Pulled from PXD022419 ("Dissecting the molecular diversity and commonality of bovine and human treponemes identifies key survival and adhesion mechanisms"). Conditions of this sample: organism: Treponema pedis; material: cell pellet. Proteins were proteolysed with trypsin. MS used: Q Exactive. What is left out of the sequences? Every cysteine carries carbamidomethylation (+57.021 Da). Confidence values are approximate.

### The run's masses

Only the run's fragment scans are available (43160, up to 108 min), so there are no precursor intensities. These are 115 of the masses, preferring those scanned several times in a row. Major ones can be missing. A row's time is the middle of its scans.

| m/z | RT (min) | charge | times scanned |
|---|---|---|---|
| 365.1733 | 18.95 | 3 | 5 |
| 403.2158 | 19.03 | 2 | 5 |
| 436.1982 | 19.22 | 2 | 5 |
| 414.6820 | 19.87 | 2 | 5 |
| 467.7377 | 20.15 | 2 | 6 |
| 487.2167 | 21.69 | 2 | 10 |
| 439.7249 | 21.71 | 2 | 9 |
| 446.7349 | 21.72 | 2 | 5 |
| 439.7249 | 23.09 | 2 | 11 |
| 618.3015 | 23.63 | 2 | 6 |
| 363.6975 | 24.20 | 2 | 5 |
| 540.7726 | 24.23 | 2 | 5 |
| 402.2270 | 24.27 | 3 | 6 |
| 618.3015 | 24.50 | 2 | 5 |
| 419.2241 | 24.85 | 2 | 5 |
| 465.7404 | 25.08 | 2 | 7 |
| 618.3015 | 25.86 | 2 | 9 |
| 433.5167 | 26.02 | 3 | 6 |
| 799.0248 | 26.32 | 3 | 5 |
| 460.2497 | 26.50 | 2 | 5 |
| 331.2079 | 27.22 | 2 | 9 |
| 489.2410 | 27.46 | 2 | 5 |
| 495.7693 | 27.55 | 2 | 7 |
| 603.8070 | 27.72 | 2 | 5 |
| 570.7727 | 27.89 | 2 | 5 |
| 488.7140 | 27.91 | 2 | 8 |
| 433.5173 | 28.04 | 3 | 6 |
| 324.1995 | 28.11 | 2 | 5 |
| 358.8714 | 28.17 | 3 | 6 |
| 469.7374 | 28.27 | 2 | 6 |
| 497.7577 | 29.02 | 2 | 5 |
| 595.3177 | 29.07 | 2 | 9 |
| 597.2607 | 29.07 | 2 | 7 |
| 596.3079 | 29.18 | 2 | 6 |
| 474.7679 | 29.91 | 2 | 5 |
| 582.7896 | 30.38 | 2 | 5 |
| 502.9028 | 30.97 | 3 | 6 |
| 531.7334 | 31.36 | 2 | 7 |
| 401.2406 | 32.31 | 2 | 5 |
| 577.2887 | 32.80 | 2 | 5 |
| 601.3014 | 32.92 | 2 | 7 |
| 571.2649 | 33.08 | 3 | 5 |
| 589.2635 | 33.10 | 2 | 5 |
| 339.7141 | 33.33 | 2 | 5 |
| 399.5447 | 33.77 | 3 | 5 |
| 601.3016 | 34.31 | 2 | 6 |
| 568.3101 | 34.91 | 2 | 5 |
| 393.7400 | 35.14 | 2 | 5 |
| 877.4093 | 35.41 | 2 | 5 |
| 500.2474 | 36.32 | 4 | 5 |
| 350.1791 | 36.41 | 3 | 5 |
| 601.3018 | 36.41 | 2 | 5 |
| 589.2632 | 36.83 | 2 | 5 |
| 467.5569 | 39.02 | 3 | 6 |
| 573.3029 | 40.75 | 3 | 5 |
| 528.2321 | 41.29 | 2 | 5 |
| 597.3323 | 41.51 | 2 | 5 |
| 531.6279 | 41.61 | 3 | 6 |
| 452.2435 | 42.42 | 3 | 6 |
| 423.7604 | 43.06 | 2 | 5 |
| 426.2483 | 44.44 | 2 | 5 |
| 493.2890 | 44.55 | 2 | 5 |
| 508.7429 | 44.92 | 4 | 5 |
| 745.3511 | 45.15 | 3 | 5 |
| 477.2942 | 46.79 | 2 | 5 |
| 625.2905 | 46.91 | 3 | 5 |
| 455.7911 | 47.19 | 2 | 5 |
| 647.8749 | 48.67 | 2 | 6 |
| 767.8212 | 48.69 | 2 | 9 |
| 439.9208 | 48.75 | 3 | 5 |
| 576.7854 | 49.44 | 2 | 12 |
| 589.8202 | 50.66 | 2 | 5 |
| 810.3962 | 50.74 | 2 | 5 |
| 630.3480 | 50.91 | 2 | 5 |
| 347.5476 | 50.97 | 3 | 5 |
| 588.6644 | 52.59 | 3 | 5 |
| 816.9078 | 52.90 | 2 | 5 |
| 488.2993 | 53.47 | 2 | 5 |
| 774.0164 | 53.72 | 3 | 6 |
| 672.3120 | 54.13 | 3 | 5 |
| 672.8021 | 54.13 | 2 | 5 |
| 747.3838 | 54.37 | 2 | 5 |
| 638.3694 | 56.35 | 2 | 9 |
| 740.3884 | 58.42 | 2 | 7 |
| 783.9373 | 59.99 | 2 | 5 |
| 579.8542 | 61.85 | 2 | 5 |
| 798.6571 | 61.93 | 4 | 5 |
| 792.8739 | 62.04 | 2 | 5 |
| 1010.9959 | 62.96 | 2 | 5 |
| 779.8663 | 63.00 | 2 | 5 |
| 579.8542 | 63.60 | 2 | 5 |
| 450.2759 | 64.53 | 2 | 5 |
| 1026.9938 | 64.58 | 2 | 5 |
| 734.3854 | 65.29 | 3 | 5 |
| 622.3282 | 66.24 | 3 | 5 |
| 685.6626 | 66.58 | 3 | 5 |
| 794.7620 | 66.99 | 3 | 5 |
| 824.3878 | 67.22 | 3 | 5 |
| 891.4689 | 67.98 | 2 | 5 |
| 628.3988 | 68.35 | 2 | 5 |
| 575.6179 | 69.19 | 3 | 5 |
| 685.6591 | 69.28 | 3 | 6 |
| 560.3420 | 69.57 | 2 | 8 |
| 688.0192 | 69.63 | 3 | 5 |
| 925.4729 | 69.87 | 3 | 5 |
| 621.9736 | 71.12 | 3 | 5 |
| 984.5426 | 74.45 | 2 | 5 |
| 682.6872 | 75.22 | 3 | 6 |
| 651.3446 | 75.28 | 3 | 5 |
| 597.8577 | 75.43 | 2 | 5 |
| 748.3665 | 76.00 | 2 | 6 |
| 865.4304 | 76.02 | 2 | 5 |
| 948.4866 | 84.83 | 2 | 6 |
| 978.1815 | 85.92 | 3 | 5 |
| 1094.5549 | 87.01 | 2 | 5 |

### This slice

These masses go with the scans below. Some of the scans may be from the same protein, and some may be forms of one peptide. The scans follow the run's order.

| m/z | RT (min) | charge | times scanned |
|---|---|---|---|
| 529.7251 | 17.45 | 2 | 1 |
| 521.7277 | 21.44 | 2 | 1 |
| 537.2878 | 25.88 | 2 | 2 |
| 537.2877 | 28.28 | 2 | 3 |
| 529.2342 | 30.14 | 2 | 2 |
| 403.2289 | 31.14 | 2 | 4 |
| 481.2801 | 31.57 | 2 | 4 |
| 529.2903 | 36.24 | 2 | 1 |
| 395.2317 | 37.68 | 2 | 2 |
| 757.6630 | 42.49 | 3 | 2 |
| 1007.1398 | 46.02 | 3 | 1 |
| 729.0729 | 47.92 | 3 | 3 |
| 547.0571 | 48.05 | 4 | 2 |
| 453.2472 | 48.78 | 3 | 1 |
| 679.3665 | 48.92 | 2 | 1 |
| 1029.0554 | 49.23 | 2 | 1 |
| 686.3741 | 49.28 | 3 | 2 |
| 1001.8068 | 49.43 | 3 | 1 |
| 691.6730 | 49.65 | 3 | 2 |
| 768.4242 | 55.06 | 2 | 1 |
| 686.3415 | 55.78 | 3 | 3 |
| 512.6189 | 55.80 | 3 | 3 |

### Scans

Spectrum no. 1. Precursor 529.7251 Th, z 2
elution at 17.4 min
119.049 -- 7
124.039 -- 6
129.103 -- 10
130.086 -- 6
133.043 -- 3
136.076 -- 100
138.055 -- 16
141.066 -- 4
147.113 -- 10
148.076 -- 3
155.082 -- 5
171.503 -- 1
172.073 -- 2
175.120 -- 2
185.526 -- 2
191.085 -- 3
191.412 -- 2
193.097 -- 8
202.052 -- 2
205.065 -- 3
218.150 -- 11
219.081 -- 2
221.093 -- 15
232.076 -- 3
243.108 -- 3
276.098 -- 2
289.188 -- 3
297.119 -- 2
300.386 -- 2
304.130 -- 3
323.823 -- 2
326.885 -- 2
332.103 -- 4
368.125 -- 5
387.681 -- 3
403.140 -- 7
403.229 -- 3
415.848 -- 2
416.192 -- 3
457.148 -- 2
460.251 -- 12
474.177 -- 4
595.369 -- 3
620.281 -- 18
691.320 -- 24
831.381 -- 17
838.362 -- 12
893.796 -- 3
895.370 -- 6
Best candidate: YGM(+15.99)ACGNAAK (prob. 99%)
Assignments: 147.113 is y(1)+; 218.150 is y(2)+; 289.188 is y(3)+; 403.229 is y(4)+; 460.251 is y(5)+; 620.281 is y(6)+; 691.320 is y(7)+; 838.362 is y(8)+; 895.370 is y(9)+; 221.093 is b(2)+; 368.125 is b(3)+; 129.103 is y(1)-H2O+; 130.086 is y(1)-NH3+; 831.381 is y(9)-CH4SO+; 304.130 is b(3)-CH4SO+; 193.097 is a(2)+; 172.073 is internal-GN; 191.085 is internal-M(+15.99)A-CO; 205.065 is internal-GM(+15.99); 219.081 is internal-M(+15.99)A; 232.076 is internal-AC; 243.108 is internal-GNA; 332.103 is internal-CGN; 403.140 is internal-ACGN; 133.043 is imm. C(cam); 136.076 is imm. Y

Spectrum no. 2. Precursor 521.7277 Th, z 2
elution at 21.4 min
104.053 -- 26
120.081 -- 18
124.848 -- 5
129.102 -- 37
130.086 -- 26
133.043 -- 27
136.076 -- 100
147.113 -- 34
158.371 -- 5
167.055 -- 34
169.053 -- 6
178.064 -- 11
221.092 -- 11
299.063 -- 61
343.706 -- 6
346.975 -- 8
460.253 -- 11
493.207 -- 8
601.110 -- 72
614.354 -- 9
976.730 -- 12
Compared with scan 1, this peptide measures about 15.99 Da lighter. Recurring here: that scan's b(2)+, y(1)+ and y(5)+.
Best candidate: YGMACGNAAK (prob. 90%)
Assignments: 147.113 is y(1)+; 460.253 is y(5)+; 221.092 is b(2)+; 129.102 is y(1)-H2O+; 130.086 is y(1)-NH3+; 104.053 is imm. M; 133.043 is imm. C(cam); 136.076 is imm. Y

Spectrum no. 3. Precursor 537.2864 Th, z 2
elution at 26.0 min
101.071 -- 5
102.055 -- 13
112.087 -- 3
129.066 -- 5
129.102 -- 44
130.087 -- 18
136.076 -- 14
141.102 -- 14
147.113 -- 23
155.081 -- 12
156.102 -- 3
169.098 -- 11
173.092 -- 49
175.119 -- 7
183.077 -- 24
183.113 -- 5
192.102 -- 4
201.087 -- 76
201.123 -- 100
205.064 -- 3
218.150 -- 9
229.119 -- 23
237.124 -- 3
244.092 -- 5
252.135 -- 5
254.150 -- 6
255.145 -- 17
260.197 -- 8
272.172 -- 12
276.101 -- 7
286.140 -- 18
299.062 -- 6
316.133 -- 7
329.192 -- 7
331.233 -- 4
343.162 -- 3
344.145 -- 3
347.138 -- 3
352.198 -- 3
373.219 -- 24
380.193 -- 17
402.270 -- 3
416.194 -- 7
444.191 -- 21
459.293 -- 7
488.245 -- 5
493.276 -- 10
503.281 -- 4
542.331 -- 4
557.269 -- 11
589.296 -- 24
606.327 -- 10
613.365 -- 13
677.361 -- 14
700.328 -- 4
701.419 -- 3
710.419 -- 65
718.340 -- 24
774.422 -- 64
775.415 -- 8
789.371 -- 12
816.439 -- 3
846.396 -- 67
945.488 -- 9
Best candidate: EAVPAM(+15.99)GAIAK (prob. 99%)
Assignments: 147.113 is y(1)+; 218.150 is y(2)+; 331.233 is y(3)+; 402.270 is y(4)+; 459.293 is y(5)+; 606.327 is y(6)+; 677.361 is y(7)+; 774.422 is y(8)+; 201.087 is b(2)+; 129.102 is y(1)-H2O+; 130.087 is y(1)-NH3+; 201.123 is y(2)-NH3+; 542.331 is y(6)-CH4SO+; 589.296 is y(6)-NH3+; 613.365 is y(7)-CH4SO+; 710.419 is y(8)-CH4SO+; 183.077 is b(2)-H2O+; 102.055 is a(1)+; 173.092 is a(2)+; 101.071 is internal-GA-CO; 129.066 is internal-GA; 141.102 is internal-PA-CO; 169.098 is internal-PA; 205.064 is internal-M(+15.99)G; 276.101 is internal-AM(+15.99)G; 316.133 is internal-PAM(+15.99); 347.138 is internal-AM(+15.99)GA; 444.191 is internal-PAM(+15.99)GA

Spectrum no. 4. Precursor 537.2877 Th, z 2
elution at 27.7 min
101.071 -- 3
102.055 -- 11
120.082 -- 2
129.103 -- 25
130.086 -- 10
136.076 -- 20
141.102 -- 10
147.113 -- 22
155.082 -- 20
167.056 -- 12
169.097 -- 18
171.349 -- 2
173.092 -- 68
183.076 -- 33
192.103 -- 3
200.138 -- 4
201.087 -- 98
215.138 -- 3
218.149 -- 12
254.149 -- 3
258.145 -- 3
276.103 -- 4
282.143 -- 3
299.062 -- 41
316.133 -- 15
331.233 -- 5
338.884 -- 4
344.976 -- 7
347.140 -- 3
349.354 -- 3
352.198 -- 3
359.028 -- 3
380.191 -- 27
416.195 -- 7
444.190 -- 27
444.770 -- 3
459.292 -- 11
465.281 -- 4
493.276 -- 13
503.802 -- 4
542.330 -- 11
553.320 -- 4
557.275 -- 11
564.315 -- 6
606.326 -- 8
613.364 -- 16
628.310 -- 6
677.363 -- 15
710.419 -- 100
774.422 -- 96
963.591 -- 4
The same precursor as scan 3, but 2 min later. Recurring here: that scan's b(2)+, y(1)+, y(2)+, y(3)+, y(5)+, y(6)+, y(7)+ and y(8)+.
Best candidate: EAVPAM(+15.99)GAIAK (prob. 99%)
Assignments: 147.113 is y(1)+; 218.149 is y(2)+; 331.233 is y(3)+; 459.292 is y(5)+; 606.326 is y(6)+; 677.363 is y(7)+; 774.422 is y(8)+; 201.087 is b(2)+; 129.103 is y(1)-H2O+; 130.086 is y(1)-NH3+; 200.138 is y(2)-H2O+; 542.330 is y(6)-CH4SO+; 613.364 is y(7)-CH4SO+; 710.419 is y(8)-CH4SO+; 183.076 is b(2)-H2O+; 282.143 is b(3)-H2O+; 102.055 is a(1)+; 173.092 is a(2)+; 141.102 is internal-PA-CO; 169.097 is internal-PA; 276.103 is internal-AM(+15.99)G; 316.133 is internal-PAM(+15.99); 347.140 is internal-AM(+15.99)GA; 444.190 is internal-PAM(+15.99)GA; 557.275 is internal-PAM(+15.99)GAI

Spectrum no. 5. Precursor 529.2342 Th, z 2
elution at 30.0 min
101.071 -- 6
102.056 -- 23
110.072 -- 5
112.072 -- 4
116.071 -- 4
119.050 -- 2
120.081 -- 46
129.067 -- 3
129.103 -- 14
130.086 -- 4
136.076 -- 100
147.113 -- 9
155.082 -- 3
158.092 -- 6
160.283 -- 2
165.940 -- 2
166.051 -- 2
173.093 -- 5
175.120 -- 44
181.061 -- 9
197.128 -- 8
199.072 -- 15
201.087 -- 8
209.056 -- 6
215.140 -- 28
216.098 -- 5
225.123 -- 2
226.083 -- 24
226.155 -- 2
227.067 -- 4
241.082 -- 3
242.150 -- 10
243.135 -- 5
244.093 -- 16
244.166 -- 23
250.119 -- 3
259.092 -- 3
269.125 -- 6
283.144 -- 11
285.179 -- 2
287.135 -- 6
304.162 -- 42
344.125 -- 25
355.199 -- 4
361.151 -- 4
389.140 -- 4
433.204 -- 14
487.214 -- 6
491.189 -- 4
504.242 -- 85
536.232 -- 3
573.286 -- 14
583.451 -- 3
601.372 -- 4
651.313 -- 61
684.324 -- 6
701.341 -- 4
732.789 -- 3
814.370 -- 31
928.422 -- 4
Best candidate: ENYFAEER (prob. 99%)
Assignments: 175.120 is y(1)+; 304.162 is y(2)+; 433.204 is y(3)+; 504.242 is y(4)+; 651.313 is y(5)+; 814.370 is y(6)+; 928.422 is y(7)+; 244.093 is b(2)+; 158.092 is y(1)-NH3+; 287.135 is y(2)-NH3+; 487.214 is y(4)-NH3+; 226.083 is b(2)-H2O+; 227.067 is b(2)-NH3+; 102.056 is a(1)+; 216.098 is a(2)+; 173.093 is internal-AE-CO; 201.087 is internal-AE; 241.082 is internal-EE-H2O; 259.092 is internal-EE; 120.081 is imm. F; 136.076 is imm. Y

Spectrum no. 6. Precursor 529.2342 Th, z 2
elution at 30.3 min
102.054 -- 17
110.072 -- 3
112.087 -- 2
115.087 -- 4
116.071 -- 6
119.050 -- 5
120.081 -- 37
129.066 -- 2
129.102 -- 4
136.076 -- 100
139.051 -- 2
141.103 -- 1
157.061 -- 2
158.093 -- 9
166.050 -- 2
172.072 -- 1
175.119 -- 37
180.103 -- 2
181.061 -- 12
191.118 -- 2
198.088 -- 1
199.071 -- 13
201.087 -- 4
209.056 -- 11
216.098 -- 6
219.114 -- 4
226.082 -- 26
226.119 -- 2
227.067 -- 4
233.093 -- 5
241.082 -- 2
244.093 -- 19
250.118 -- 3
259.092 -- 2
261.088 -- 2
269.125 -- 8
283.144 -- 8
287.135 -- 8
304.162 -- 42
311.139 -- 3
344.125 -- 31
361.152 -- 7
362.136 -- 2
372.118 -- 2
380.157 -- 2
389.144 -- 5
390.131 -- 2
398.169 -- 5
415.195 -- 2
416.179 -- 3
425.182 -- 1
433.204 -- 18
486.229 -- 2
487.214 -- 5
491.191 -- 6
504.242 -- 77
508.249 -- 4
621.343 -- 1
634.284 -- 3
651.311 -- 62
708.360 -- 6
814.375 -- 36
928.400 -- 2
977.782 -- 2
Same precursor as scan 5 and at about the same time. Shared peaks include scan 5's b(2)+, y(1)+, y(2)+, y(3)+, y(4)+, y(5)+ and y(6)+.
Best candidate: ENYFAEER (prob. 99%)
Assignments: 175.119 is y(1)+; 304.162 is y(2)+; 433.204 is y(3)+; 504.242 is y(4)+; 651.311 is y(5)+; 814.375 is y(6)+; 244.093 is b(2)+; 158.093 is y(1)-NH3+; 287.135 is y(2)-NH3+; 415.195 is y(3)-H2O+; 416.179 is y(3)-NH3+; 486.229 is y(4)-H2O+; 487.214 is y(4)-NH3+; 634.284 is y(5)-NH3+; 226.082 is b(2)-H2O+; 227.067 is b(2)-NH3+; 389.144 is b(3)-H2O+; 390.131 is b(3)-NH3+; 102.054 is a(1)+; 216.098 is a(2)+; 191.118 is internal-FA-CO; 201.087 is internal-AE; 219.114 is internal-FA; 241.082 is internal-EE-H2O; 259.092 is internal-EE; 283.144 is internal-YF-CO; 311.139 is internal-YF; 425.182 is internal-NYF; 112.087 is imm. R-NH3; 120.081 is imm. F; 136.076 is imm. Y

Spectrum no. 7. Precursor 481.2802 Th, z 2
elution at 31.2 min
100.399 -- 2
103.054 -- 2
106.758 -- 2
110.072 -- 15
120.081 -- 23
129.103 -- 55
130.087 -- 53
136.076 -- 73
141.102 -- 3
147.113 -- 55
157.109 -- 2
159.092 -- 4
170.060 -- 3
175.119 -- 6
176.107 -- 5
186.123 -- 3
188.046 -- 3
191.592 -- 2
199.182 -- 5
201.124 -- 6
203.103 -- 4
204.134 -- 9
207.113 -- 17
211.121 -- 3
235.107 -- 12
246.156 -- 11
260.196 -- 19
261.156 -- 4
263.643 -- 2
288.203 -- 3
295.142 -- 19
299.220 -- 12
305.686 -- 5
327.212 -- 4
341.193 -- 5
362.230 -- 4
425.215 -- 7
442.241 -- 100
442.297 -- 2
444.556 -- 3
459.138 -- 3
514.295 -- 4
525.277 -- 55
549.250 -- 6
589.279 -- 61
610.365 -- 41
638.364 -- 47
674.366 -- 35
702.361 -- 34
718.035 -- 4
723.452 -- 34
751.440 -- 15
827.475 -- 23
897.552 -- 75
Best candidate: RAVDM(+15.99)LLK (prob. 80%)
Assignments: 147.113 is y(1)+; 260.196 is y(2)+; 327.212 is b(3)+; 442.241 is b(4)+; 589.279 is b(5)+; 295.142 is b(5)++; 702.361 is b(6)+; 129.103 is y(1)-H2O+; 130.087 is y(1)-NH3+; 211.121 is b(2)-NH3+; 425.215 is b(4)-NH3+; 525.277 is b(5)-CH4SO+; 638.364 is b(6)-CH4SO+; 299.220 is a(3)+; 674.366 is a(6)+

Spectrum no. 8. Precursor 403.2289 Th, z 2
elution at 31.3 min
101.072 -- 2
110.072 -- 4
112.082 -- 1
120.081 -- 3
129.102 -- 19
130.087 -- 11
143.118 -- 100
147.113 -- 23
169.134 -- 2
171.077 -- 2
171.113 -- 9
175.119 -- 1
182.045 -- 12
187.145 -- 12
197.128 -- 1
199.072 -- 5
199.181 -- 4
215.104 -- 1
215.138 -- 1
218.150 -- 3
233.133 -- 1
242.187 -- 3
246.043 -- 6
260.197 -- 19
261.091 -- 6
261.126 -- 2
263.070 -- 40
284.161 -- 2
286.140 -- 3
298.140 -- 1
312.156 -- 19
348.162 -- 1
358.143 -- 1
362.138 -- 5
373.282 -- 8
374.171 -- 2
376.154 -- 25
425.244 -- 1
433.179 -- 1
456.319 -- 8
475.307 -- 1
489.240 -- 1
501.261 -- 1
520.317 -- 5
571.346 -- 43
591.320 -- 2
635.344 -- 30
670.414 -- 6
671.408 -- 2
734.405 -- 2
Best candidate: AVDM(+15.99)LLK (prob. 98%)
Assignments: 147.113 is y(1)+; 260.197 is y(2)+; 373.282 is y(3)+; 520.317 is y(4)+; 635.344 is y(5)+; 171.113 is b(2)+; 286.140 is b(3)+; 433.179 is b(4)+; 129.102 is y(1)-H2O+; 130.087 is y(1)-NH3+; 242.187 is y(2)-H2O+; 456.319 is y(4)-CH4SO+; 571.346 is y(5)-CH4SO+; 670.414 is y(6)-CH4SO+; 143.118 is a(2)+; 215.104 is internal-VD; 233.133 is internal-M(+15.99)L-CO; 261.126 is internal-M(+15.99)L; 263.070 is internal-DM(+15.99); 362.138 is internal-VDM(+15.99); 376.154 is internal-DM(+15.99)L; 489.240 is internal-DM(+15.99)LL

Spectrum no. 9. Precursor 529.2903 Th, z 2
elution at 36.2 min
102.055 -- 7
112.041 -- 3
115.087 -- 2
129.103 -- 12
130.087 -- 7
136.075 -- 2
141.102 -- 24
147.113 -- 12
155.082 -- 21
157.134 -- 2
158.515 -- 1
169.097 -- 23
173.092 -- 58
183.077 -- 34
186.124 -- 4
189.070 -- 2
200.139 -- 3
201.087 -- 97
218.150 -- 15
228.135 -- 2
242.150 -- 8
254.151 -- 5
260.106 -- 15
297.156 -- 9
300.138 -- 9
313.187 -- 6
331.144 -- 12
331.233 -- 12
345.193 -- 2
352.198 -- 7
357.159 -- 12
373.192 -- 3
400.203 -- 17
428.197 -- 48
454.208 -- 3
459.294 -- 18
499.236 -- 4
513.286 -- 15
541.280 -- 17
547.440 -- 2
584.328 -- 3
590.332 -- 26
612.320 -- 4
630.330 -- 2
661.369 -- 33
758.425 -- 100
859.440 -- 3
Against scan 3, the neutral mass is about 15.99 Da lighter. Recurring here: scan 3's b(2)+, y(1)+, y(2)+, y(3)+ and y(5)+. Moved by the same mass: that scan's y(6)+ to 590.332, y(7)+ to 661.369, y(8)+ to 758.425.
Best candidate: EAVPAMGAIAK (prob. 99%)
Assignments: 147.113 is y(1)+; 218.150 is y(2)+; 331.233 is y(3)+; 459.294 is y(5)+; 590.332 is y(6)+; 661.369 is y(7)+; 758.425 is y(8)+; 201.087 is b(2)+; 129.103 is y(1)-H2O+; 130.087 is y(1)-NH3+; 200.139 is y(2)-H2O+; 183.077 is b(2)-H2O+; 102.055 is a(1)+; 173.092 is a(2)+; 141.102 is internal-PA-CO; 169.097 is internal-PA; 189.070 is internal-MG; 242.150 is internal-GAI; 260.106 is internal-AMG; 300.138 is internal-PAM; 313.187 is internal-GAIA; 331.144 is internal-AMGA; 357.159 is internal-PAMG; 373.192 is internal-MGAI; 428.197 is internal-PAMGA; 541.280 is internal-PAMGAI

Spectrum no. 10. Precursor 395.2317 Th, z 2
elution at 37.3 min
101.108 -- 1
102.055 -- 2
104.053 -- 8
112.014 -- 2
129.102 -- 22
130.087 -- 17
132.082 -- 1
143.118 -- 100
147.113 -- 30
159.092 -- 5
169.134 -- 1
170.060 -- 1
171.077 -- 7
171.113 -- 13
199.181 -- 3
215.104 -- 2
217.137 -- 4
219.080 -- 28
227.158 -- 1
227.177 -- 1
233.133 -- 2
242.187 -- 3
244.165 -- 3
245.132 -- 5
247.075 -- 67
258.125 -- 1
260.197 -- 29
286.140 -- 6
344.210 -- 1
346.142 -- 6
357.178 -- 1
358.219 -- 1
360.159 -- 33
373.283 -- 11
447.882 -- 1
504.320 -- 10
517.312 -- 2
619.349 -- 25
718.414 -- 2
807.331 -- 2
Against scan 8, this peptide measures about 15.99 Da lighter. The peaks in common include scan 8's b(2)+, b(3)+, y(1)+, y(2)+ and y(3)+. Moved by the same mass: that scan's y(4)+ to 504.320, y(5)+ to 619.349.
Best candidate: AVDMLLK (prob. 98%)
Assignments: 147.113 is y(1)+; 260.197 is y(2)+; 373.283 is y(3)+; 504.320 is y(4)+; 619.349 is y(5)+; 718.414 is y(6)+; 171.113 is b(2)+; 286.140 is b(3)+; 129.102 is y(1)-H2O+; 130.087 is y(1)-NH3+; 242.187 is y(2)-H2O+; 143.118 is a(2)+; 199.181 is internal-LL-CO; 215.104 is internal-VD; 217.137 is internal-ML-CO; 219.080 is internal-DM-CO; 227.177 is internal-LL; 245.132 is internal-ML; 247.075 is internal-DM; 346.142 is internal-VDM; 358.219 is internal-MLL; 360.159 is internal-DML; 101.108 is imm. K; 104.053 is imm. M

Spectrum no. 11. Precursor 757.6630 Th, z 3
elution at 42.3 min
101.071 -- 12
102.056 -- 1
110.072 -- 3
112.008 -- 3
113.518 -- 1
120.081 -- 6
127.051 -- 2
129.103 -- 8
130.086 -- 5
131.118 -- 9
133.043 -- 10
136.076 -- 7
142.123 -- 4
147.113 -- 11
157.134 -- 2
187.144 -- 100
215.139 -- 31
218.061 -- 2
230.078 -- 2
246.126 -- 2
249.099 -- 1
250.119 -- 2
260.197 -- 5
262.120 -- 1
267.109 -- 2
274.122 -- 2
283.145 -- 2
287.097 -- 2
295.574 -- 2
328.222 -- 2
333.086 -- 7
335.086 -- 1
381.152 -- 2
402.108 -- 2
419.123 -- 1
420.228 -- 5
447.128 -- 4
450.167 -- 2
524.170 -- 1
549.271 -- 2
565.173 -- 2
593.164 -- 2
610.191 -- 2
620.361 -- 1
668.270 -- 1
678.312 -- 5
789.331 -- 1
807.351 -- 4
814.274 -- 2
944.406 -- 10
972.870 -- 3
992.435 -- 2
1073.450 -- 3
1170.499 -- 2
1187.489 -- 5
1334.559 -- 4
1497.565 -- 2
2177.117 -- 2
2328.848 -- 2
Best candidate: TIICGDNYFNEHEEECIK (prob. 99%)
Assignments: 147.113 is y(1)+; 260.197 is y(2)+; 420.228 is y(3)+; 549.271 is y(4)+; 678.312 is y(5)+; 807.351 is y(6)+; 944.406 is y(7)+; 1073.450 is y(8)+; 1187.489 is y(9)+; 1334.559 is y(10)+; 215.139 is b(2)+; 328.222 is b(3)+; 129.103 is y(1)-H2O+; 130.086 is y(1)-NH3+; 789.331 is y(6)-H2O+; 187.144 is a(2)+; 218.061 is internal-CG; 230.078 is internal-DN; 246.126 is internal-IC-CO; 249.099 is internal-EH-H2O; 262.120 is internal-FN; 267.109 is internal-EH; 274.122 is internal-IC; 287.097 is internal-GDN; 333.086 is internal-CGD; 381.152 is internal-NEH; 419.123 is internal-EEC; 447.128 is internal-CGDN; 102.056 is imm. E; 110.072 is imm. H; 120.081 is imm. F; 133.043 is imm. C(cam); 136.076 is imm. Y

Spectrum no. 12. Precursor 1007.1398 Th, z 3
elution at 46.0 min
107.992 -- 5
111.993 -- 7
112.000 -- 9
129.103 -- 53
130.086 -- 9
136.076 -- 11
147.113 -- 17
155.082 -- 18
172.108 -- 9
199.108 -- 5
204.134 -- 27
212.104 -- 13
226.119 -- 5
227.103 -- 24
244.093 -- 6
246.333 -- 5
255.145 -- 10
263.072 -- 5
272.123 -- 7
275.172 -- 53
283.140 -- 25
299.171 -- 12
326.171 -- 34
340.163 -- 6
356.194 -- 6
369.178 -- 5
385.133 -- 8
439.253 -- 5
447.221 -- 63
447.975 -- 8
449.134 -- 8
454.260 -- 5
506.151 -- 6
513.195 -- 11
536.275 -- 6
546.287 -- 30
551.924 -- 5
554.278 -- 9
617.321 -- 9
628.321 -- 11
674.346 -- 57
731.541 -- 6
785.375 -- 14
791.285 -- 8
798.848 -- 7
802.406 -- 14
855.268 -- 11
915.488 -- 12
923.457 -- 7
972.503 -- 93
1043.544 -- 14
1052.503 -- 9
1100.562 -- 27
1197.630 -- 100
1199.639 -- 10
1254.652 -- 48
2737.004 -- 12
Best candidate: GGEDM(+15.99)ADYKPEVIDGTAGPGAGLQGAVGDAGK (prob. 99%)
Assignments: 147.113 is y(1)+; 204.134 is y(2)+; 275.172 is y(3)+; 447.221 is y(5)+; 546.287 is y(6)+; 617.321 is y(7)+; 674.346 is y(8)+; 802.406 is y(9)+; 915.488 is y(10)+; 972.503 is y(11)+; 1043.544 is y(12)+; 1100.562 is y(13)+; 1197.630 is y(14)+; 1254.652 is y(15)+; 244.093 is b(3)+; 506.151 is b(5)+; 855.268 is b(8)+; 129.103 is y(1)-H2O+; 130.086 is y(1)-NH3+; 785.375 is y(9)-NH3+; 513.195 is b(6)-CH4SO+; 791.285 is b(8)-CH4SO+; 155.082 is internal-GP; 199.108 is internal-PE-CO; 212.104 is internal-GPG; 226.119 is internal-AGP; 227.103 is internal-PE; 263.072 is internal-DM(+15.99); 272.123 is internal-VGD; 283.140 is internal-AGPG; 299.171 is internal-GLQ; 326.171 is internal-PEV; 356.194 is internal-GLQG; 439.253 is internal-PEVI; 449.134 is internal-GEDM(+15.99); 554.278 is internal-PEVID; 136.076 is imm. Y

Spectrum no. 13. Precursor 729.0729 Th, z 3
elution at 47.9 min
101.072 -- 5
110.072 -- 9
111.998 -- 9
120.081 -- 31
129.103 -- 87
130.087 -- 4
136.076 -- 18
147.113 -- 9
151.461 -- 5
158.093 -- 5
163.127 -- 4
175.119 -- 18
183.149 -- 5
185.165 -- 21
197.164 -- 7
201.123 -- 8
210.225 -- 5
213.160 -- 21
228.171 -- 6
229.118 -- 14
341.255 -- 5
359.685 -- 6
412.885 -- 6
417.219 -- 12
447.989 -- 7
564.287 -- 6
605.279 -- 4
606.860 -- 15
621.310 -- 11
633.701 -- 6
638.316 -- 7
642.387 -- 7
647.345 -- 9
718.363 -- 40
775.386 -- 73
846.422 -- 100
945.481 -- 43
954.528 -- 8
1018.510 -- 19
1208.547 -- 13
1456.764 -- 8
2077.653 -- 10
Best candidate: KVLEETKADLLVAGPGFNAGR (prob. 99%)
Assignments: 175.119 is y(1)+; 417.219 is y(4)+; 564.287 is y(5)+; 621.310 is y(6)+; 718.363 is y(7)+; 359.685 is y(7)++; 775.386 is y(8)+; 846.422 is y(9)+; 945.481 is y(10)+; 228.171 is b(2)+; 341.255 is b(3)+; 158.093 is y(1)-NH3+; 185.165 is internal-VL-CO; 201.123 is internal-DL-CO; 213.160 is internal-VL; 229.118 is internal-DL; 120.081 is imm. F

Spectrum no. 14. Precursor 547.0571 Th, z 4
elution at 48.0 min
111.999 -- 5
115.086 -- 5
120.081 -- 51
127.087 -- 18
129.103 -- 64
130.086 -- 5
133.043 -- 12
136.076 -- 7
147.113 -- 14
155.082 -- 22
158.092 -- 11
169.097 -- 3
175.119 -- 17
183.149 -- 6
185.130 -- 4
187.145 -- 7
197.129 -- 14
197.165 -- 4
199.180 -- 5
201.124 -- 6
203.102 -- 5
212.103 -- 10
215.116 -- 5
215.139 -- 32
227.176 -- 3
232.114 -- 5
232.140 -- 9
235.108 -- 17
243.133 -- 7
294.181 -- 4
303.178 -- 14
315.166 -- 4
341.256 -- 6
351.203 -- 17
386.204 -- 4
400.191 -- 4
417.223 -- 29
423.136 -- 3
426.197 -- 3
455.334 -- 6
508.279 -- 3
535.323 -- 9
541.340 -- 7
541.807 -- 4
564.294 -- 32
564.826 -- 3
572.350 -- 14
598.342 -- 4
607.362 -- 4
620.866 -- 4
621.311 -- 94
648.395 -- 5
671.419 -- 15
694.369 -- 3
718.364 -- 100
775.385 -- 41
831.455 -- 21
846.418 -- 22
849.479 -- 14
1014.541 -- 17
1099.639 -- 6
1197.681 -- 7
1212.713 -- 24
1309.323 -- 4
The same neutral mass as scan 13, in a different charge state and at about the same time. The peaks in common include that scan's b(3)+, y(1)+, y(4)+, y(5)+, y(6)+, y(7)+, y(8)+ and y(9)+.
Best candidate: KVLEETKADLLVAGPGFNAGR (prob. 99%)
Assignments: 175.119 is y(1)+; 232.140 is y(2)+; 303.178 is y(3)+; 417.223 is y(4)+; 564.294 is y(5)+; 621.311 is y(6)+; 718.364 is y(7)+; 775.385 is y(8)+; 846.418 is y(9)+; 341.256 is b(3)+; 1014.541 is b(9)+; 620.866 is b(11)++; 158.092 is y(1)-NH3+; 215.116 is y(2)-NH3+; 400.191 is y(4)-NH3+; 127.087 is internal-GP-CO; 155.082 is internal-GP; 199.180 is internal-LL-CO; 212.103 is internal-GPG; 215.139 is internal-LE-CO; 227.176 is internal-LL; 243.133 is internal-LE; 315.166 is internal-KAD; 120.081 is imm. F

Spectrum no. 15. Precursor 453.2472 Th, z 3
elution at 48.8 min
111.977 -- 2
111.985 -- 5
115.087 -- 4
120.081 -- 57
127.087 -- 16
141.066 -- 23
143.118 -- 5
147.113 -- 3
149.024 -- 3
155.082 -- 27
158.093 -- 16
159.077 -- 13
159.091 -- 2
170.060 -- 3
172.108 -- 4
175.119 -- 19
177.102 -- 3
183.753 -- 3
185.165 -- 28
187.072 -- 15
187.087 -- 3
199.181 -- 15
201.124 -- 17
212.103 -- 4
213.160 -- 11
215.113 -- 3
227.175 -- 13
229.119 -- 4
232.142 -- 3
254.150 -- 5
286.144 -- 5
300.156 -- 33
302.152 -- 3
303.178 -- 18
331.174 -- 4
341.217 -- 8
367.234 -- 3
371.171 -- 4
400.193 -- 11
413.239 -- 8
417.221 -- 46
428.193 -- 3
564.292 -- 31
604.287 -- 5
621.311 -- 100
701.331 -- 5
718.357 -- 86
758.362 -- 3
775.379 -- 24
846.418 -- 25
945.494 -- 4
Relative to scan 13, the neutral mass is about 827.48 Da lighter. Shared peaks include that scan's y(1)+, y(4)+, y(5)+, y(6)+, y(7)+, y(8)+, y(9)+ and y(10)+.
Best candidate: ADLLVAGPGFNAGR (prob. 99%)
Assignments: 175.119 is y(1)+; 232.142 is y(2)+; 303.178 is y(3)+; 417.221 is y(4)+; 564.292 is y(5)+; 621.311 is y(6)+; 718.357 is y(7)+; 775.379 is y(8)+; 846.418 is y(9)+; 945.494 is y(10)+; 187.072 is b(2)+; 300.156 is b(3)+; 413.239 is b(4)+; 158.093 is y(1)-NH3+; 215.113 is y(2)-NH3+; 400.193 is y(4)-NH3+; 604.287 is y(6)-NH3+; 701.331 is y(7)-NH3+; 758.362 is y(8)-NH3+; 159.077 is a(2)+; 127.087 is internal-GP-CO; 155.082 is internal-GP; 185.165 is internal-LV-CO; 199.181 is internal-LL-CO; 201.124 is internal-DL-CO; 212.103 is internal-GPG; 213.160 is internal-LV; 227.175 is internal-LL; 229.119 is internal-DL; 302.152 is internal-PGF; 341.217 is internal-LVAG; 120.081 is imm. F

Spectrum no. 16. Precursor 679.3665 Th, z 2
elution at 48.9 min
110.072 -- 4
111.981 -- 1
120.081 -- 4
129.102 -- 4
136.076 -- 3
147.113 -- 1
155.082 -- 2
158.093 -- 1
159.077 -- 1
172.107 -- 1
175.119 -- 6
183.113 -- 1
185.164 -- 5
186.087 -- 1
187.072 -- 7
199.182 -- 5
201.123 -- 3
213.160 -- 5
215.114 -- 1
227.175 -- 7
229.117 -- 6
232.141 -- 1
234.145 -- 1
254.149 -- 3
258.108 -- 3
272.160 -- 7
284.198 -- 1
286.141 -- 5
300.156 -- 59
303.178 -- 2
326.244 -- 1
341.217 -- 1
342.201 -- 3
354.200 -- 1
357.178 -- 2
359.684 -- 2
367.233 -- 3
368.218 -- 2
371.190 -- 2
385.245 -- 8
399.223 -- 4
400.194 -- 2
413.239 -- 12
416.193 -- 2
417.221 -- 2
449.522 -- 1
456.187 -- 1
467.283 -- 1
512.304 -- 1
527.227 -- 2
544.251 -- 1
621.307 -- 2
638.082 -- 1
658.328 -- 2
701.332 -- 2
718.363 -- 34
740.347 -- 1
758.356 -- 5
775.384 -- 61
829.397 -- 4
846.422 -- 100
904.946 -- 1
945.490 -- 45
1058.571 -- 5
The same neutral mass as scan 15, in a different charge state and at about the same time. Recurring here: scan 15's y(2)+, y(3)+, y(4)+, y(6)+, y(7)+, y(8)+, y(9)+ and y(10)+.
Best candidate: ADLLVAGPGFNAGR (prob. 99%)
Assignments: 175.119 is y(1)+; 232.141 is y(2)+; 303.178 is y(3)+; 417.221 is y(4)+; 621.307 is y(6)+; 718.363 is y(7)+; 359.684 is y(7)++; 775.384 is y(8)+; 846.422 is y(9)+; 945.490 is y(10)+; 1058.571 is y(11)+; 187.072 is b(2)+; 300.156 is b(3)+; 413.239 is b(4)+; 512.304 is b(5)+; 158.093 is y(1)-NH3+; 215.114 is y(2)-NH3+; 400.194 is y(4)-NH3+; 701.332 is y(7)-NH3+; 758.356 is y(8)-NH3+; 829.397 is y(9)-NH3+; 159.077 is a(2)+; 272.160 is a(3)+; 385.245 is a(4)+; 155.082 is internal-GP; 185.164 is internal-LV-CO; 186.087 is internal-NA; 199.182 is internal-LL-CO; 201.123 is internal-DL-CO; 213.160 is internal-LV; 227.175 is internal-LL; 229.117 is internal-DL; 284.198 is internal-LVA; 326.244 is internal-LLV; 341.217 is internal-LVAG; 342.201 is internal-DLL; 416.193 is internal-PGFN; 544.251 is internal-PGFNAG; 120.081 is imm. F

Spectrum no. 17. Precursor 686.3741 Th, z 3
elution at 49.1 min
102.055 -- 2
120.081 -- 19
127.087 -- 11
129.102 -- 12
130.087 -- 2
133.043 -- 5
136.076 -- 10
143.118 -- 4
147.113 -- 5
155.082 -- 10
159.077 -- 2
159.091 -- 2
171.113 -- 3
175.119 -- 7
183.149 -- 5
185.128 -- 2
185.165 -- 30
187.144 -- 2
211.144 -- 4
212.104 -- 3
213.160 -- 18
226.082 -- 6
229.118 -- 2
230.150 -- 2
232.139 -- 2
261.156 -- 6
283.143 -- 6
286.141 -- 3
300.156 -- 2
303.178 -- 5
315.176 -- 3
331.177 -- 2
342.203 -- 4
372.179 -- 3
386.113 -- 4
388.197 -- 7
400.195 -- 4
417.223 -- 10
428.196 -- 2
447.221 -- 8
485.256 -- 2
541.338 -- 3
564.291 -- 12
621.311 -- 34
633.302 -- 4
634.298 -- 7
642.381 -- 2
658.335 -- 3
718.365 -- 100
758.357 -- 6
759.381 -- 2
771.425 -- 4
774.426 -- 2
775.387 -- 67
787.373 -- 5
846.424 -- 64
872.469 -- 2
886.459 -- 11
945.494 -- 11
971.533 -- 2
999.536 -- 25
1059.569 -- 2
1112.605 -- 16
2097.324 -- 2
Relative to scan 13, the neutral mass is about 128.10 Da lighter. Shared peaks include that scan's y(1)+, y(4)+, y(5)+, y(6)+, y(7)+, y(8)+, y(9)+ and y(10)+. Shifted by that mass: scan 13's b(3)+ to 213.160 (b(2)+ here).
Best candidate: VLEETKADLLVAGPGFNAGR (prob. 99%)
Assignments: 175.119 is y(1)+; 232.139 is y(2)+; 303.178 is y(3)+; 417.223 is y(4)+; 564.291 is y(5)+; 621.311 is y(6)+; 718.365 is y(7)+; 775.387 is y(8)+; 388.197 is y(8)++; 846.424 is y(9)+; 945.494 is y(10)+; 213.160 is b(2)+; 342.203 is b(3)+; 771.425 is b(7)+; 886.459 is b(8)+; 999.536 is b(9)+; 400.195 is y(4)-NH3+; 758.357 is y(8)-NH3+; 185.165 is a(2)+; 127.087 is internal-GP-CO; 143.118 is internal-VA-CO; 155.082 is internal-GP; 171.113 is internal-VA; 212.104 is internal-GPG; 229.118 is internal-DL; 230.150 is internal-TK; 283.143 is internal-AGPG; 300.156 is internal-ADL; 372.179 is internal-LEE; 102.055 is imm. E; 120.081 is imm. F

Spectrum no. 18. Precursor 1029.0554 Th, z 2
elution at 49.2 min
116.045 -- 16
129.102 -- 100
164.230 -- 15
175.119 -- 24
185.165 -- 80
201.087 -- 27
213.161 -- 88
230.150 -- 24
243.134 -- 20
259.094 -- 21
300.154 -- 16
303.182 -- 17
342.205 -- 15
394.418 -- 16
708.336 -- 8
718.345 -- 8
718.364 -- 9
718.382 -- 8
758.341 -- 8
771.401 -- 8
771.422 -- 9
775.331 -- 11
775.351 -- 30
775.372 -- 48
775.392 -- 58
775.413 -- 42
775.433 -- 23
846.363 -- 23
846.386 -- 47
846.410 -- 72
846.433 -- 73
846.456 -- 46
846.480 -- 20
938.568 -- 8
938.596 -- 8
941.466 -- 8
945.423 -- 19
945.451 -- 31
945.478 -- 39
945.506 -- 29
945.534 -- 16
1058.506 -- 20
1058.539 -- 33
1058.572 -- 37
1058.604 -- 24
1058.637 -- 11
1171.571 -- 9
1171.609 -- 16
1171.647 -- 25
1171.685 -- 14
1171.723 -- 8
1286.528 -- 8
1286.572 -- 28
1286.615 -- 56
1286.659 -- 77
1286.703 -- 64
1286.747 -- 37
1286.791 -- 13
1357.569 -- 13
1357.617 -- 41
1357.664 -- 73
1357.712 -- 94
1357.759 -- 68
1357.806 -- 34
The same neutral mass as scan 17, at another charge and at about the same time. Shared peaks include scan 17's b(3)+, b(7)+, y(1)+, y(3)+, y(7)+, y(8)+, y(9)+ and y(10)+.
Best candidate: VLEETKADLLVAGPGFNAGR (prob. 99%)
Assignments: 175.119 is y(1)+; 303.182 is y(3)+; 718.364 is y(7)+; 775.392 is y(8)+; 846.433 is y(9)+; 945.478 is y(10)+; 1058.572 is y(11)+; 1171.647 is y(12)+; 1286.703 is y(13)+; 1357.712 is y(14)+; 213.161 is b(2)+; 342.205 is b(3)+; 771.422 is b(7)+; 185.165 is a(2)+; 300.154 is internal-ADL

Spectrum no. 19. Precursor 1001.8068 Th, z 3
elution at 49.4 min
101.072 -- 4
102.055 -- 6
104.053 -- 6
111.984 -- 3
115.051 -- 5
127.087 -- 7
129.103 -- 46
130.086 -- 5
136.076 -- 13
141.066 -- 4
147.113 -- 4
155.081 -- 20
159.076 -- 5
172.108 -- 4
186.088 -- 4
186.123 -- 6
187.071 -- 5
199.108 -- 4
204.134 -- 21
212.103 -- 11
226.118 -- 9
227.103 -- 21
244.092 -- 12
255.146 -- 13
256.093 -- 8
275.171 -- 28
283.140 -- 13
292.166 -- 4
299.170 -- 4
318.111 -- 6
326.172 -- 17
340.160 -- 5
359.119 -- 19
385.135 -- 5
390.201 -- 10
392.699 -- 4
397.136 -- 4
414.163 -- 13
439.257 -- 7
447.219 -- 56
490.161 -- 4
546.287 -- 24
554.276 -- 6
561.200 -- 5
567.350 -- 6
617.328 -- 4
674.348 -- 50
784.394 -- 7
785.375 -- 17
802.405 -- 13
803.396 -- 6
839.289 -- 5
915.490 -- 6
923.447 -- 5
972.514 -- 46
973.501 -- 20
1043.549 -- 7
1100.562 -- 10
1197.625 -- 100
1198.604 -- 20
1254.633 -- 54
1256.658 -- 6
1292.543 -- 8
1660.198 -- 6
Against scan 12, the neutral mass is about 16.00 Da lighter. Shared peaks include scan 12's y(8)+, y(9)+, y(10)+, y(11)+, y(12)+, y(13)+, y(14)+ and y(15)+. Shifted by that mass: that scan's b(5)+ to 490.161.
Best candidate: GGEDMADYKPEVIDGTAGPGAGLQGAVGDAGK (prob. 99%)
Assignments: 147.113 is y(1)+; 204.134 is y(2)+; 275.171 is y(3)+; 390.201 is y(4)+; 447.219 is y(5)+; 546.287 is y(6)+; 617.328 is y(7)+; 674.348 is y(8)+; 802.405 is y(9)+; 915.490 is y(10)+; 972.514 is y(11)+; 1043.549 is y(12)+; 1100.562 is y(13)+; 1197.625 is y(14)+; 1254.633 is y(15)+; 115.051 is b(2)+; 244.092 is b(3)+; 359.119 is b(4)+; 490.161 is b(5)+; 561.200 is b(6)+; 839.289 is b(8)+; 1292.543 is b(12)+; 129.103 is y(1)-H2O+; 130.086 is y(1)-NH3+; 186.123 is y(2)-H2O+; 784.394 is y(9)-H2O+; 785.375 is y(9)-NH3+; 392.699 is y(9)-H2O++; 127.087 is internal-GP-CO; 141.066 is internal-GT-H2O; 155.081 is internal-GP; 159.076 is internal-GT; 186.088 is internal-QG; 187.071 is internal-GE; 199.108 is internal-PE-CO; 212.103 is internal-GPG; 226.118 is internal-AGP; 227.103 is internal-PE; 283.140 is internal-AGPG; 292.166 is internal-YK; 299.170 is internal-GLQ; 318.111 is internal-DMA; 326.172 is internal-PEV; 439.257 is internal-PEVI; 101.072 is imm. Q; 102.055 is imm. E; 104.053 is imm. M; 136.076 is imm. Y

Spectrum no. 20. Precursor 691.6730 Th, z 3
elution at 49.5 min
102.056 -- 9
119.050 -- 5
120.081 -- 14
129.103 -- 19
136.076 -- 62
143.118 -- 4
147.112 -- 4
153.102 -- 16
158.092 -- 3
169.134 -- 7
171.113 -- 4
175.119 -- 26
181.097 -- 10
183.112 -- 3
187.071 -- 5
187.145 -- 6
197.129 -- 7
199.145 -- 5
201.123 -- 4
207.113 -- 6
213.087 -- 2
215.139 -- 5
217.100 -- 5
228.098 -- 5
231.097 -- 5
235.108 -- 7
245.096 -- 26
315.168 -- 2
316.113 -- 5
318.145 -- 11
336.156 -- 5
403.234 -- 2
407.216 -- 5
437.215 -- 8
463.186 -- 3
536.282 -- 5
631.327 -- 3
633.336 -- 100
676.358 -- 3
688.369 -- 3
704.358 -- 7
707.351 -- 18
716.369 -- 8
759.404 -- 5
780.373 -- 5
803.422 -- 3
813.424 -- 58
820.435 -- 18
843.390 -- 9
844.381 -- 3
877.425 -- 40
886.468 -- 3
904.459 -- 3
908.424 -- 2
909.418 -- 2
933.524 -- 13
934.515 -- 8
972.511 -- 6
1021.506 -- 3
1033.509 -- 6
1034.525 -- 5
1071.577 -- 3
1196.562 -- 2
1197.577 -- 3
Best candidate: IKGEEFVTEYPM(+15.99)PVFDR (prob. 99%)
Assignments: 175.119 is y(1)+; 437.215 is y(3)+; 536.282 is y(4)+; 633.336 is y(5)+; 780.373 is y(6)+; 877.425 is y(7)+; 704.358 is b(6)+; 803.422 is b(7)+; 1033.509 is b(9)+; 1196.562 is b(10)+; 158.092 is y(1)-NH3+; 716.369 is y(6)-CH4SO+; 813.424 is y(7)-CH4SO+; 886.468 is b(8)-H2O+; 169.134 is internal-PV-CO; 183.112 is internal-VT-H2O; 187.071 is internal-GE; 197.129 is internal-PV; 201.123 is internal-VT; 213.087 is internal-TE-H2O; 217.100 is internal-PM(+15.99)-CO; 231.097 is internal-TE; 245.096 is internal-PM(+15.99); 315.168 is internal-KGE; 316.113 is internal-GEE; 463.186 is internal-GEEF; 102.056 is imm. E; 120.081 is imm. F; 136.076 is imm. Y
Probable second peptide in the scan: YATILLAQTTMR (2+), giving 235.108 is b(2)+; 336.156 is b(3)+; 707.351 is y(6)+; 820.435 is y(7)+; 933.524 is y(8)+

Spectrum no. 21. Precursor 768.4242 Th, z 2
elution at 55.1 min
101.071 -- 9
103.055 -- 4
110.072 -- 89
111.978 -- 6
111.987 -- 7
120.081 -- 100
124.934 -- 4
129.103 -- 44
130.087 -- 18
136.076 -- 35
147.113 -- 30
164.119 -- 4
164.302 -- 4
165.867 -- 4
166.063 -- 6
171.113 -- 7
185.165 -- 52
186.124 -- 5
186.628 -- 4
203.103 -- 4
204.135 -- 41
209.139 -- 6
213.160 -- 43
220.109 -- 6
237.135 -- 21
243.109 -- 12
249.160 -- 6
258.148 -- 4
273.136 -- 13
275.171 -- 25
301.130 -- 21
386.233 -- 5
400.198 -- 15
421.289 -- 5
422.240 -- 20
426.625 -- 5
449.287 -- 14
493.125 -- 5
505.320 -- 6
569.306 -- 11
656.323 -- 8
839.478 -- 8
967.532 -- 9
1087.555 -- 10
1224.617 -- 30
Best candidate: VIVHYLNQFFAGK (prob. 99%)
Assignments: 147.113 is y(1)+; 204.135 is y(2)+; 275.171 is y(3)+; 422.240 is y(4)+; 569.306 is y(5)+; 1087.555 is y(9)+; 1224.617 is y(10)+; 213.160 is b(2)+; 449.287 is b(4)+; 839.478 is b(7)+; 967.532 is b(8)+; 129.103 is y(1)-H2O+; 130.087 is y(1)-NH3+; 186.124 is y(2)-H2O+; 258.148 is y(3)-NH3+; 185.165 is a(2)+; 421.289 is a(4)+; 209.139 is internal-VH-CO; 237.135 is internal-VH; 243.109 is internal-NQ; 273.136 is internal-HY-CO; 301.130 is internal-HY; 400.198 is internal-VHY; 101.071 is imm. Q; 110.072 is imm. H; 120.081 is imm. F; 136.076 is imm. Y

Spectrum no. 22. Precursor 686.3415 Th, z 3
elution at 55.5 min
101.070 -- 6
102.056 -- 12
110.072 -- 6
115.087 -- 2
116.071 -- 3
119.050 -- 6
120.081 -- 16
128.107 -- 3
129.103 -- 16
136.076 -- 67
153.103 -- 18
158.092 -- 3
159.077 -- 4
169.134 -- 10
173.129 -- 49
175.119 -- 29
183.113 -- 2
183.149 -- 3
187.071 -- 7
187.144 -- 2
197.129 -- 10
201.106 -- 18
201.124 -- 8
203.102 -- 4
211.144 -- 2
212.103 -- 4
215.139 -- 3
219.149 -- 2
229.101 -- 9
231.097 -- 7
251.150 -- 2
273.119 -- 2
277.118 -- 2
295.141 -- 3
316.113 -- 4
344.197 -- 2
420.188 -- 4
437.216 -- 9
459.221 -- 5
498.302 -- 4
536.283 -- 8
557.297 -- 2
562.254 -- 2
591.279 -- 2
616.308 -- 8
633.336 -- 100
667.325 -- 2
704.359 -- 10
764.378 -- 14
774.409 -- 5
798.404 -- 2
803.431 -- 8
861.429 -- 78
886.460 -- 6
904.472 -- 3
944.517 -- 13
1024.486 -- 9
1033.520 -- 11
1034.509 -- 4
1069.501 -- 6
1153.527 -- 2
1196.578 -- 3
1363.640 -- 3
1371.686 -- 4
Relative to scan 20, the neutral mass is about 15.99 Da lighter. Shared peaks include scan 20's b(6)+, b(7)+, b(9)+, b(10)+, y(1)+, y(3)+, y(4)+ and y(5)+. Moved by the same mass: scan 20's y(6)+ to 764.378, y(7)+ to 861.429.
Best candidate: IKGEEFVTEYPMPVFDR (prob. 99%)
Assignments: 175.119 is y(1)+; 437.216 is y(3)+; 536.283 is y(4)+; 633.336 is y(5)+; 764.378 is y(6)+; 861.429 is y(7)+; 1024.486 is y(8)+; 1153.527 is y(9)+; 557.297 is b(5)+; 704.359 is b(6)+; 803.431 is b(7)+; 904.472 is b(8)+; 1033.520 is b(9)+; 1196.578 is b(10)+; 158.092 is y(1)-NH3+; 273.119 is y(2)-NH3+; 420.188 is y(3)-NH3+; 616.308 is y(5)-NH3+; 886.460 is b(8)-H2O+; 159.077 is internal-GE-CO; 169.134 is internal-PV-CO; 173.129 is internal-VT-CO; 183.113 is internal-VT-H2O; 187.071 is internal-GE; 197.129 is internal-PV; 201.106 is internal-PM-CO; 201.124 is internal-VT; 203.102 is internal-TE-CO; 229.101 is internal-PM; 231.097 is internal-TE; 277.118 is internal-EF; 316.113 is internal-GEE; 344.197 is internal-PVF; 459.221 is internal-PVFD; 102.056 is imm. E; 120.081 is imm. F; 136.076 is imm. Y

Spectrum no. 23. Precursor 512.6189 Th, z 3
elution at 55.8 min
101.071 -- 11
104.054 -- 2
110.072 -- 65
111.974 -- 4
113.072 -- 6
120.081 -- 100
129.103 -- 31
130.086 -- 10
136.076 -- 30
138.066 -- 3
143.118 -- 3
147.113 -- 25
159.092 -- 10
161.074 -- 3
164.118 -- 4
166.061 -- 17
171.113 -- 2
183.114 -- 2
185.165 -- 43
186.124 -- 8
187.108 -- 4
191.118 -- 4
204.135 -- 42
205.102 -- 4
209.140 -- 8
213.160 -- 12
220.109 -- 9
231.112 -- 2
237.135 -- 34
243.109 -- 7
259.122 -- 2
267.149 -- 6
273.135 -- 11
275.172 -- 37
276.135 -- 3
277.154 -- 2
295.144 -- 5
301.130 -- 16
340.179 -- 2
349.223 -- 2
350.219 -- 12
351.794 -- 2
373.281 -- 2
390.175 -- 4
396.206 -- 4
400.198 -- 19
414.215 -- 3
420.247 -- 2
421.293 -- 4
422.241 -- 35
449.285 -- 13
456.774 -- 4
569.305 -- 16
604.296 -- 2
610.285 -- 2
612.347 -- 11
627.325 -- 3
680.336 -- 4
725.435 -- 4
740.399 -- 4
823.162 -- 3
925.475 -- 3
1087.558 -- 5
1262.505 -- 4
The same neutral mass as scan 21, in a different charge state. The peaks in common include that scan's b(2)+, b(4)+, y(1)+, y(2)+, y(3)+, y(4)+, y(5)+ and y(9)+.
Best candidate: VIVHYLNQFFAGK (prob. 99%)
Assignments: 147.113 is y(1)+; 204.135 is y(2)+; 275.172 is y(3)+; 422.241 is y(4)+; 569.305 is y(5)+; 1087.558 is y(9)+; 213.160 is b(2)+; 449.285 is b(4)+; 612.347 is b(5)+; 725.435 is b(6)+; 420.247 is b(7)++; 129.103 is y(1)-H2O+; 130.086 is y(1)-NH3+; 186.124 is y(2)-H2O+; 187.108 is y(2)-NH3+; 680.336 is y(6)-NH3+; 604.296 is y(10)-NH3++; 185.165 is a(2)+; 421.293 is a(4)+; 209.140 is internal-VH-CO; 237.135 is internal-VH; 243.109 is internal-NQ; 267.149 is internal-FF-CO; 273.135 is internal-HY-CO; 276.135 is internal-QF; 277.154 is internal-YL; 295.144 is internal-FF; 301.130 is internal-HY; 350.219 is internal-IVH; 390.175 is internal-NQF; 400.198 is internal-VHY; 414.215 is internal-HYL; 101.071 is imm. Q; 110.072 is imm. H; 120.081 is imm. F; 136.076 is imm. Y

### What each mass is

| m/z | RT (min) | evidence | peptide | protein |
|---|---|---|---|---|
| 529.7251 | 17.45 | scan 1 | YGM(+15.99)ACGNAAK | Glycine reductase complex selenoprotein GrdB2 (S5ZPS2) |
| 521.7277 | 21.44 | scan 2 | YGMACGNAAK | Glycine reductase complex selenoprotein GrdB2 (S5ZPS2) |
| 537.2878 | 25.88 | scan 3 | EAVPAM(+15.99)GAIAK | Glycine reductase complex selenoprotein GrdB2 (S5ZPS2) |
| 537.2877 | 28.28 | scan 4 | EAVPAM(+15.99)GAIAK | Glycine reductase complex selenoprotein GrdB2 (S5ZPS2) |
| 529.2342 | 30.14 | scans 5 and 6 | ENYFAEER | Glycine reductase complex selenoprotein GrdB2 (S5ZPS2) |
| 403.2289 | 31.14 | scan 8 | AVDM(+15.99)LLK | Glycine reductase complex selenoprotein GrdB2 (S5ZPS2) |
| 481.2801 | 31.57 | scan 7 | RAVDM(+15.99)LLK (uncertain) | Glycine reductase complex selenoprotein GrdB2 (S5ZPS2), if the peptide is right |
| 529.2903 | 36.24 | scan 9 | EAVPAMGAIAK | Glycine reductase complex selenoprotein GrdB2 (S5ZPS2) |
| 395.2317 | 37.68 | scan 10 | AVDMLLK | Glycine reductase complex selenoprotein GrdB2 (S5ZPS2) |
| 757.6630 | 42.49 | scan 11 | TIICGDNYFNEHEEECIK | Glycine reductase complex selenoprotein GrdB2 (S5ZPS2) |
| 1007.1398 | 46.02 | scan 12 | GGEDM(+15.99)ADYKPEVIDGTAGPGAGLQGAVGDAGK | Glycine reductase complex selenoprotein GrdB2 (S5ZPS2) |
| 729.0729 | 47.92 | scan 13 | KVLEETKADLLVAGPGFNAGR | Glycine reductase complex selenoprotein GrdB2 (S5ZPS2) |
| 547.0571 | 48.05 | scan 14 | KVLEETKADLLVAGPGFNAGR | Glycine reductase complex selenoprotein GrdB2 (S5ZPS2) |
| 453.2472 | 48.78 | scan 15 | ADLLVAGPGFNAGR | Glycine reductase complex selenoprotein GrdB2 (S5ZPS2) |
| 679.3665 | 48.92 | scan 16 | ADLLVAGPGFNAGR | Glycine reductase complex selenoprotein GrdB2 (S5ZPS2) |
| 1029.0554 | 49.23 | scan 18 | VLEETKADLLVAGPGFNAGR | Glycine reductase complex selenoprotein GrdB2 (S5ZPS2) |
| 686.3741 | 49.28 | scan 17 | VLEETKADLLVAGPGFNAGR | Glycine reductase complex selenoprotein GrdB2 (S5ZPS2) |
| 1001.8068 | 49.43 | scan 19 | GGEDMADYKPEVIDGTAGPGAGLQGAVGDAGK | Glycine reductase complex selenoprotein GrdB2 (S5ZPS2) |
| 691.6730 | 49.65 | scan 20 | IKGEEFVTEYPM(+15.99)PVFDR | Glycine reductase complex selenoprotein GrdB2 (S5ZPS2) |
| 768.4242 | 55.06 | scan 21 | VIVHYLNQFFAGK | Glycine reductase complex selenoprotein GrdB2 (S5ZPS2) |
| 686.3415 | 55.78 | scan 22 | IKGEEFVTEYPMPVFDR | Glycine reductase complex selenoprotein GrdB2 (S5ZPS2) |
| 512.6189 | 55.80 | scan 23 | VIVHYLNQFFAGK | Glycine reductase complex selenoprotein GrdB2 (S5ZPS2) |

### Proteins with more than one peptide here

- Scans 1, 2, 3, 4, 5, 6, 8, 9, 10, 11, 12, 13, 14, 15, 16, 17, 18, 19, 20, 21, 22 and 23: 11 peptides of Glycine reductase complex selenoprotein GrdB2 (TPE_2133, S5ZPS2, Treponema pedis). These scans cover residues 4-48, 52-69, 73-103, 144-154, 177-184, 189-195 and 197-213 of its 347 residues. Scan 7 may belong here too.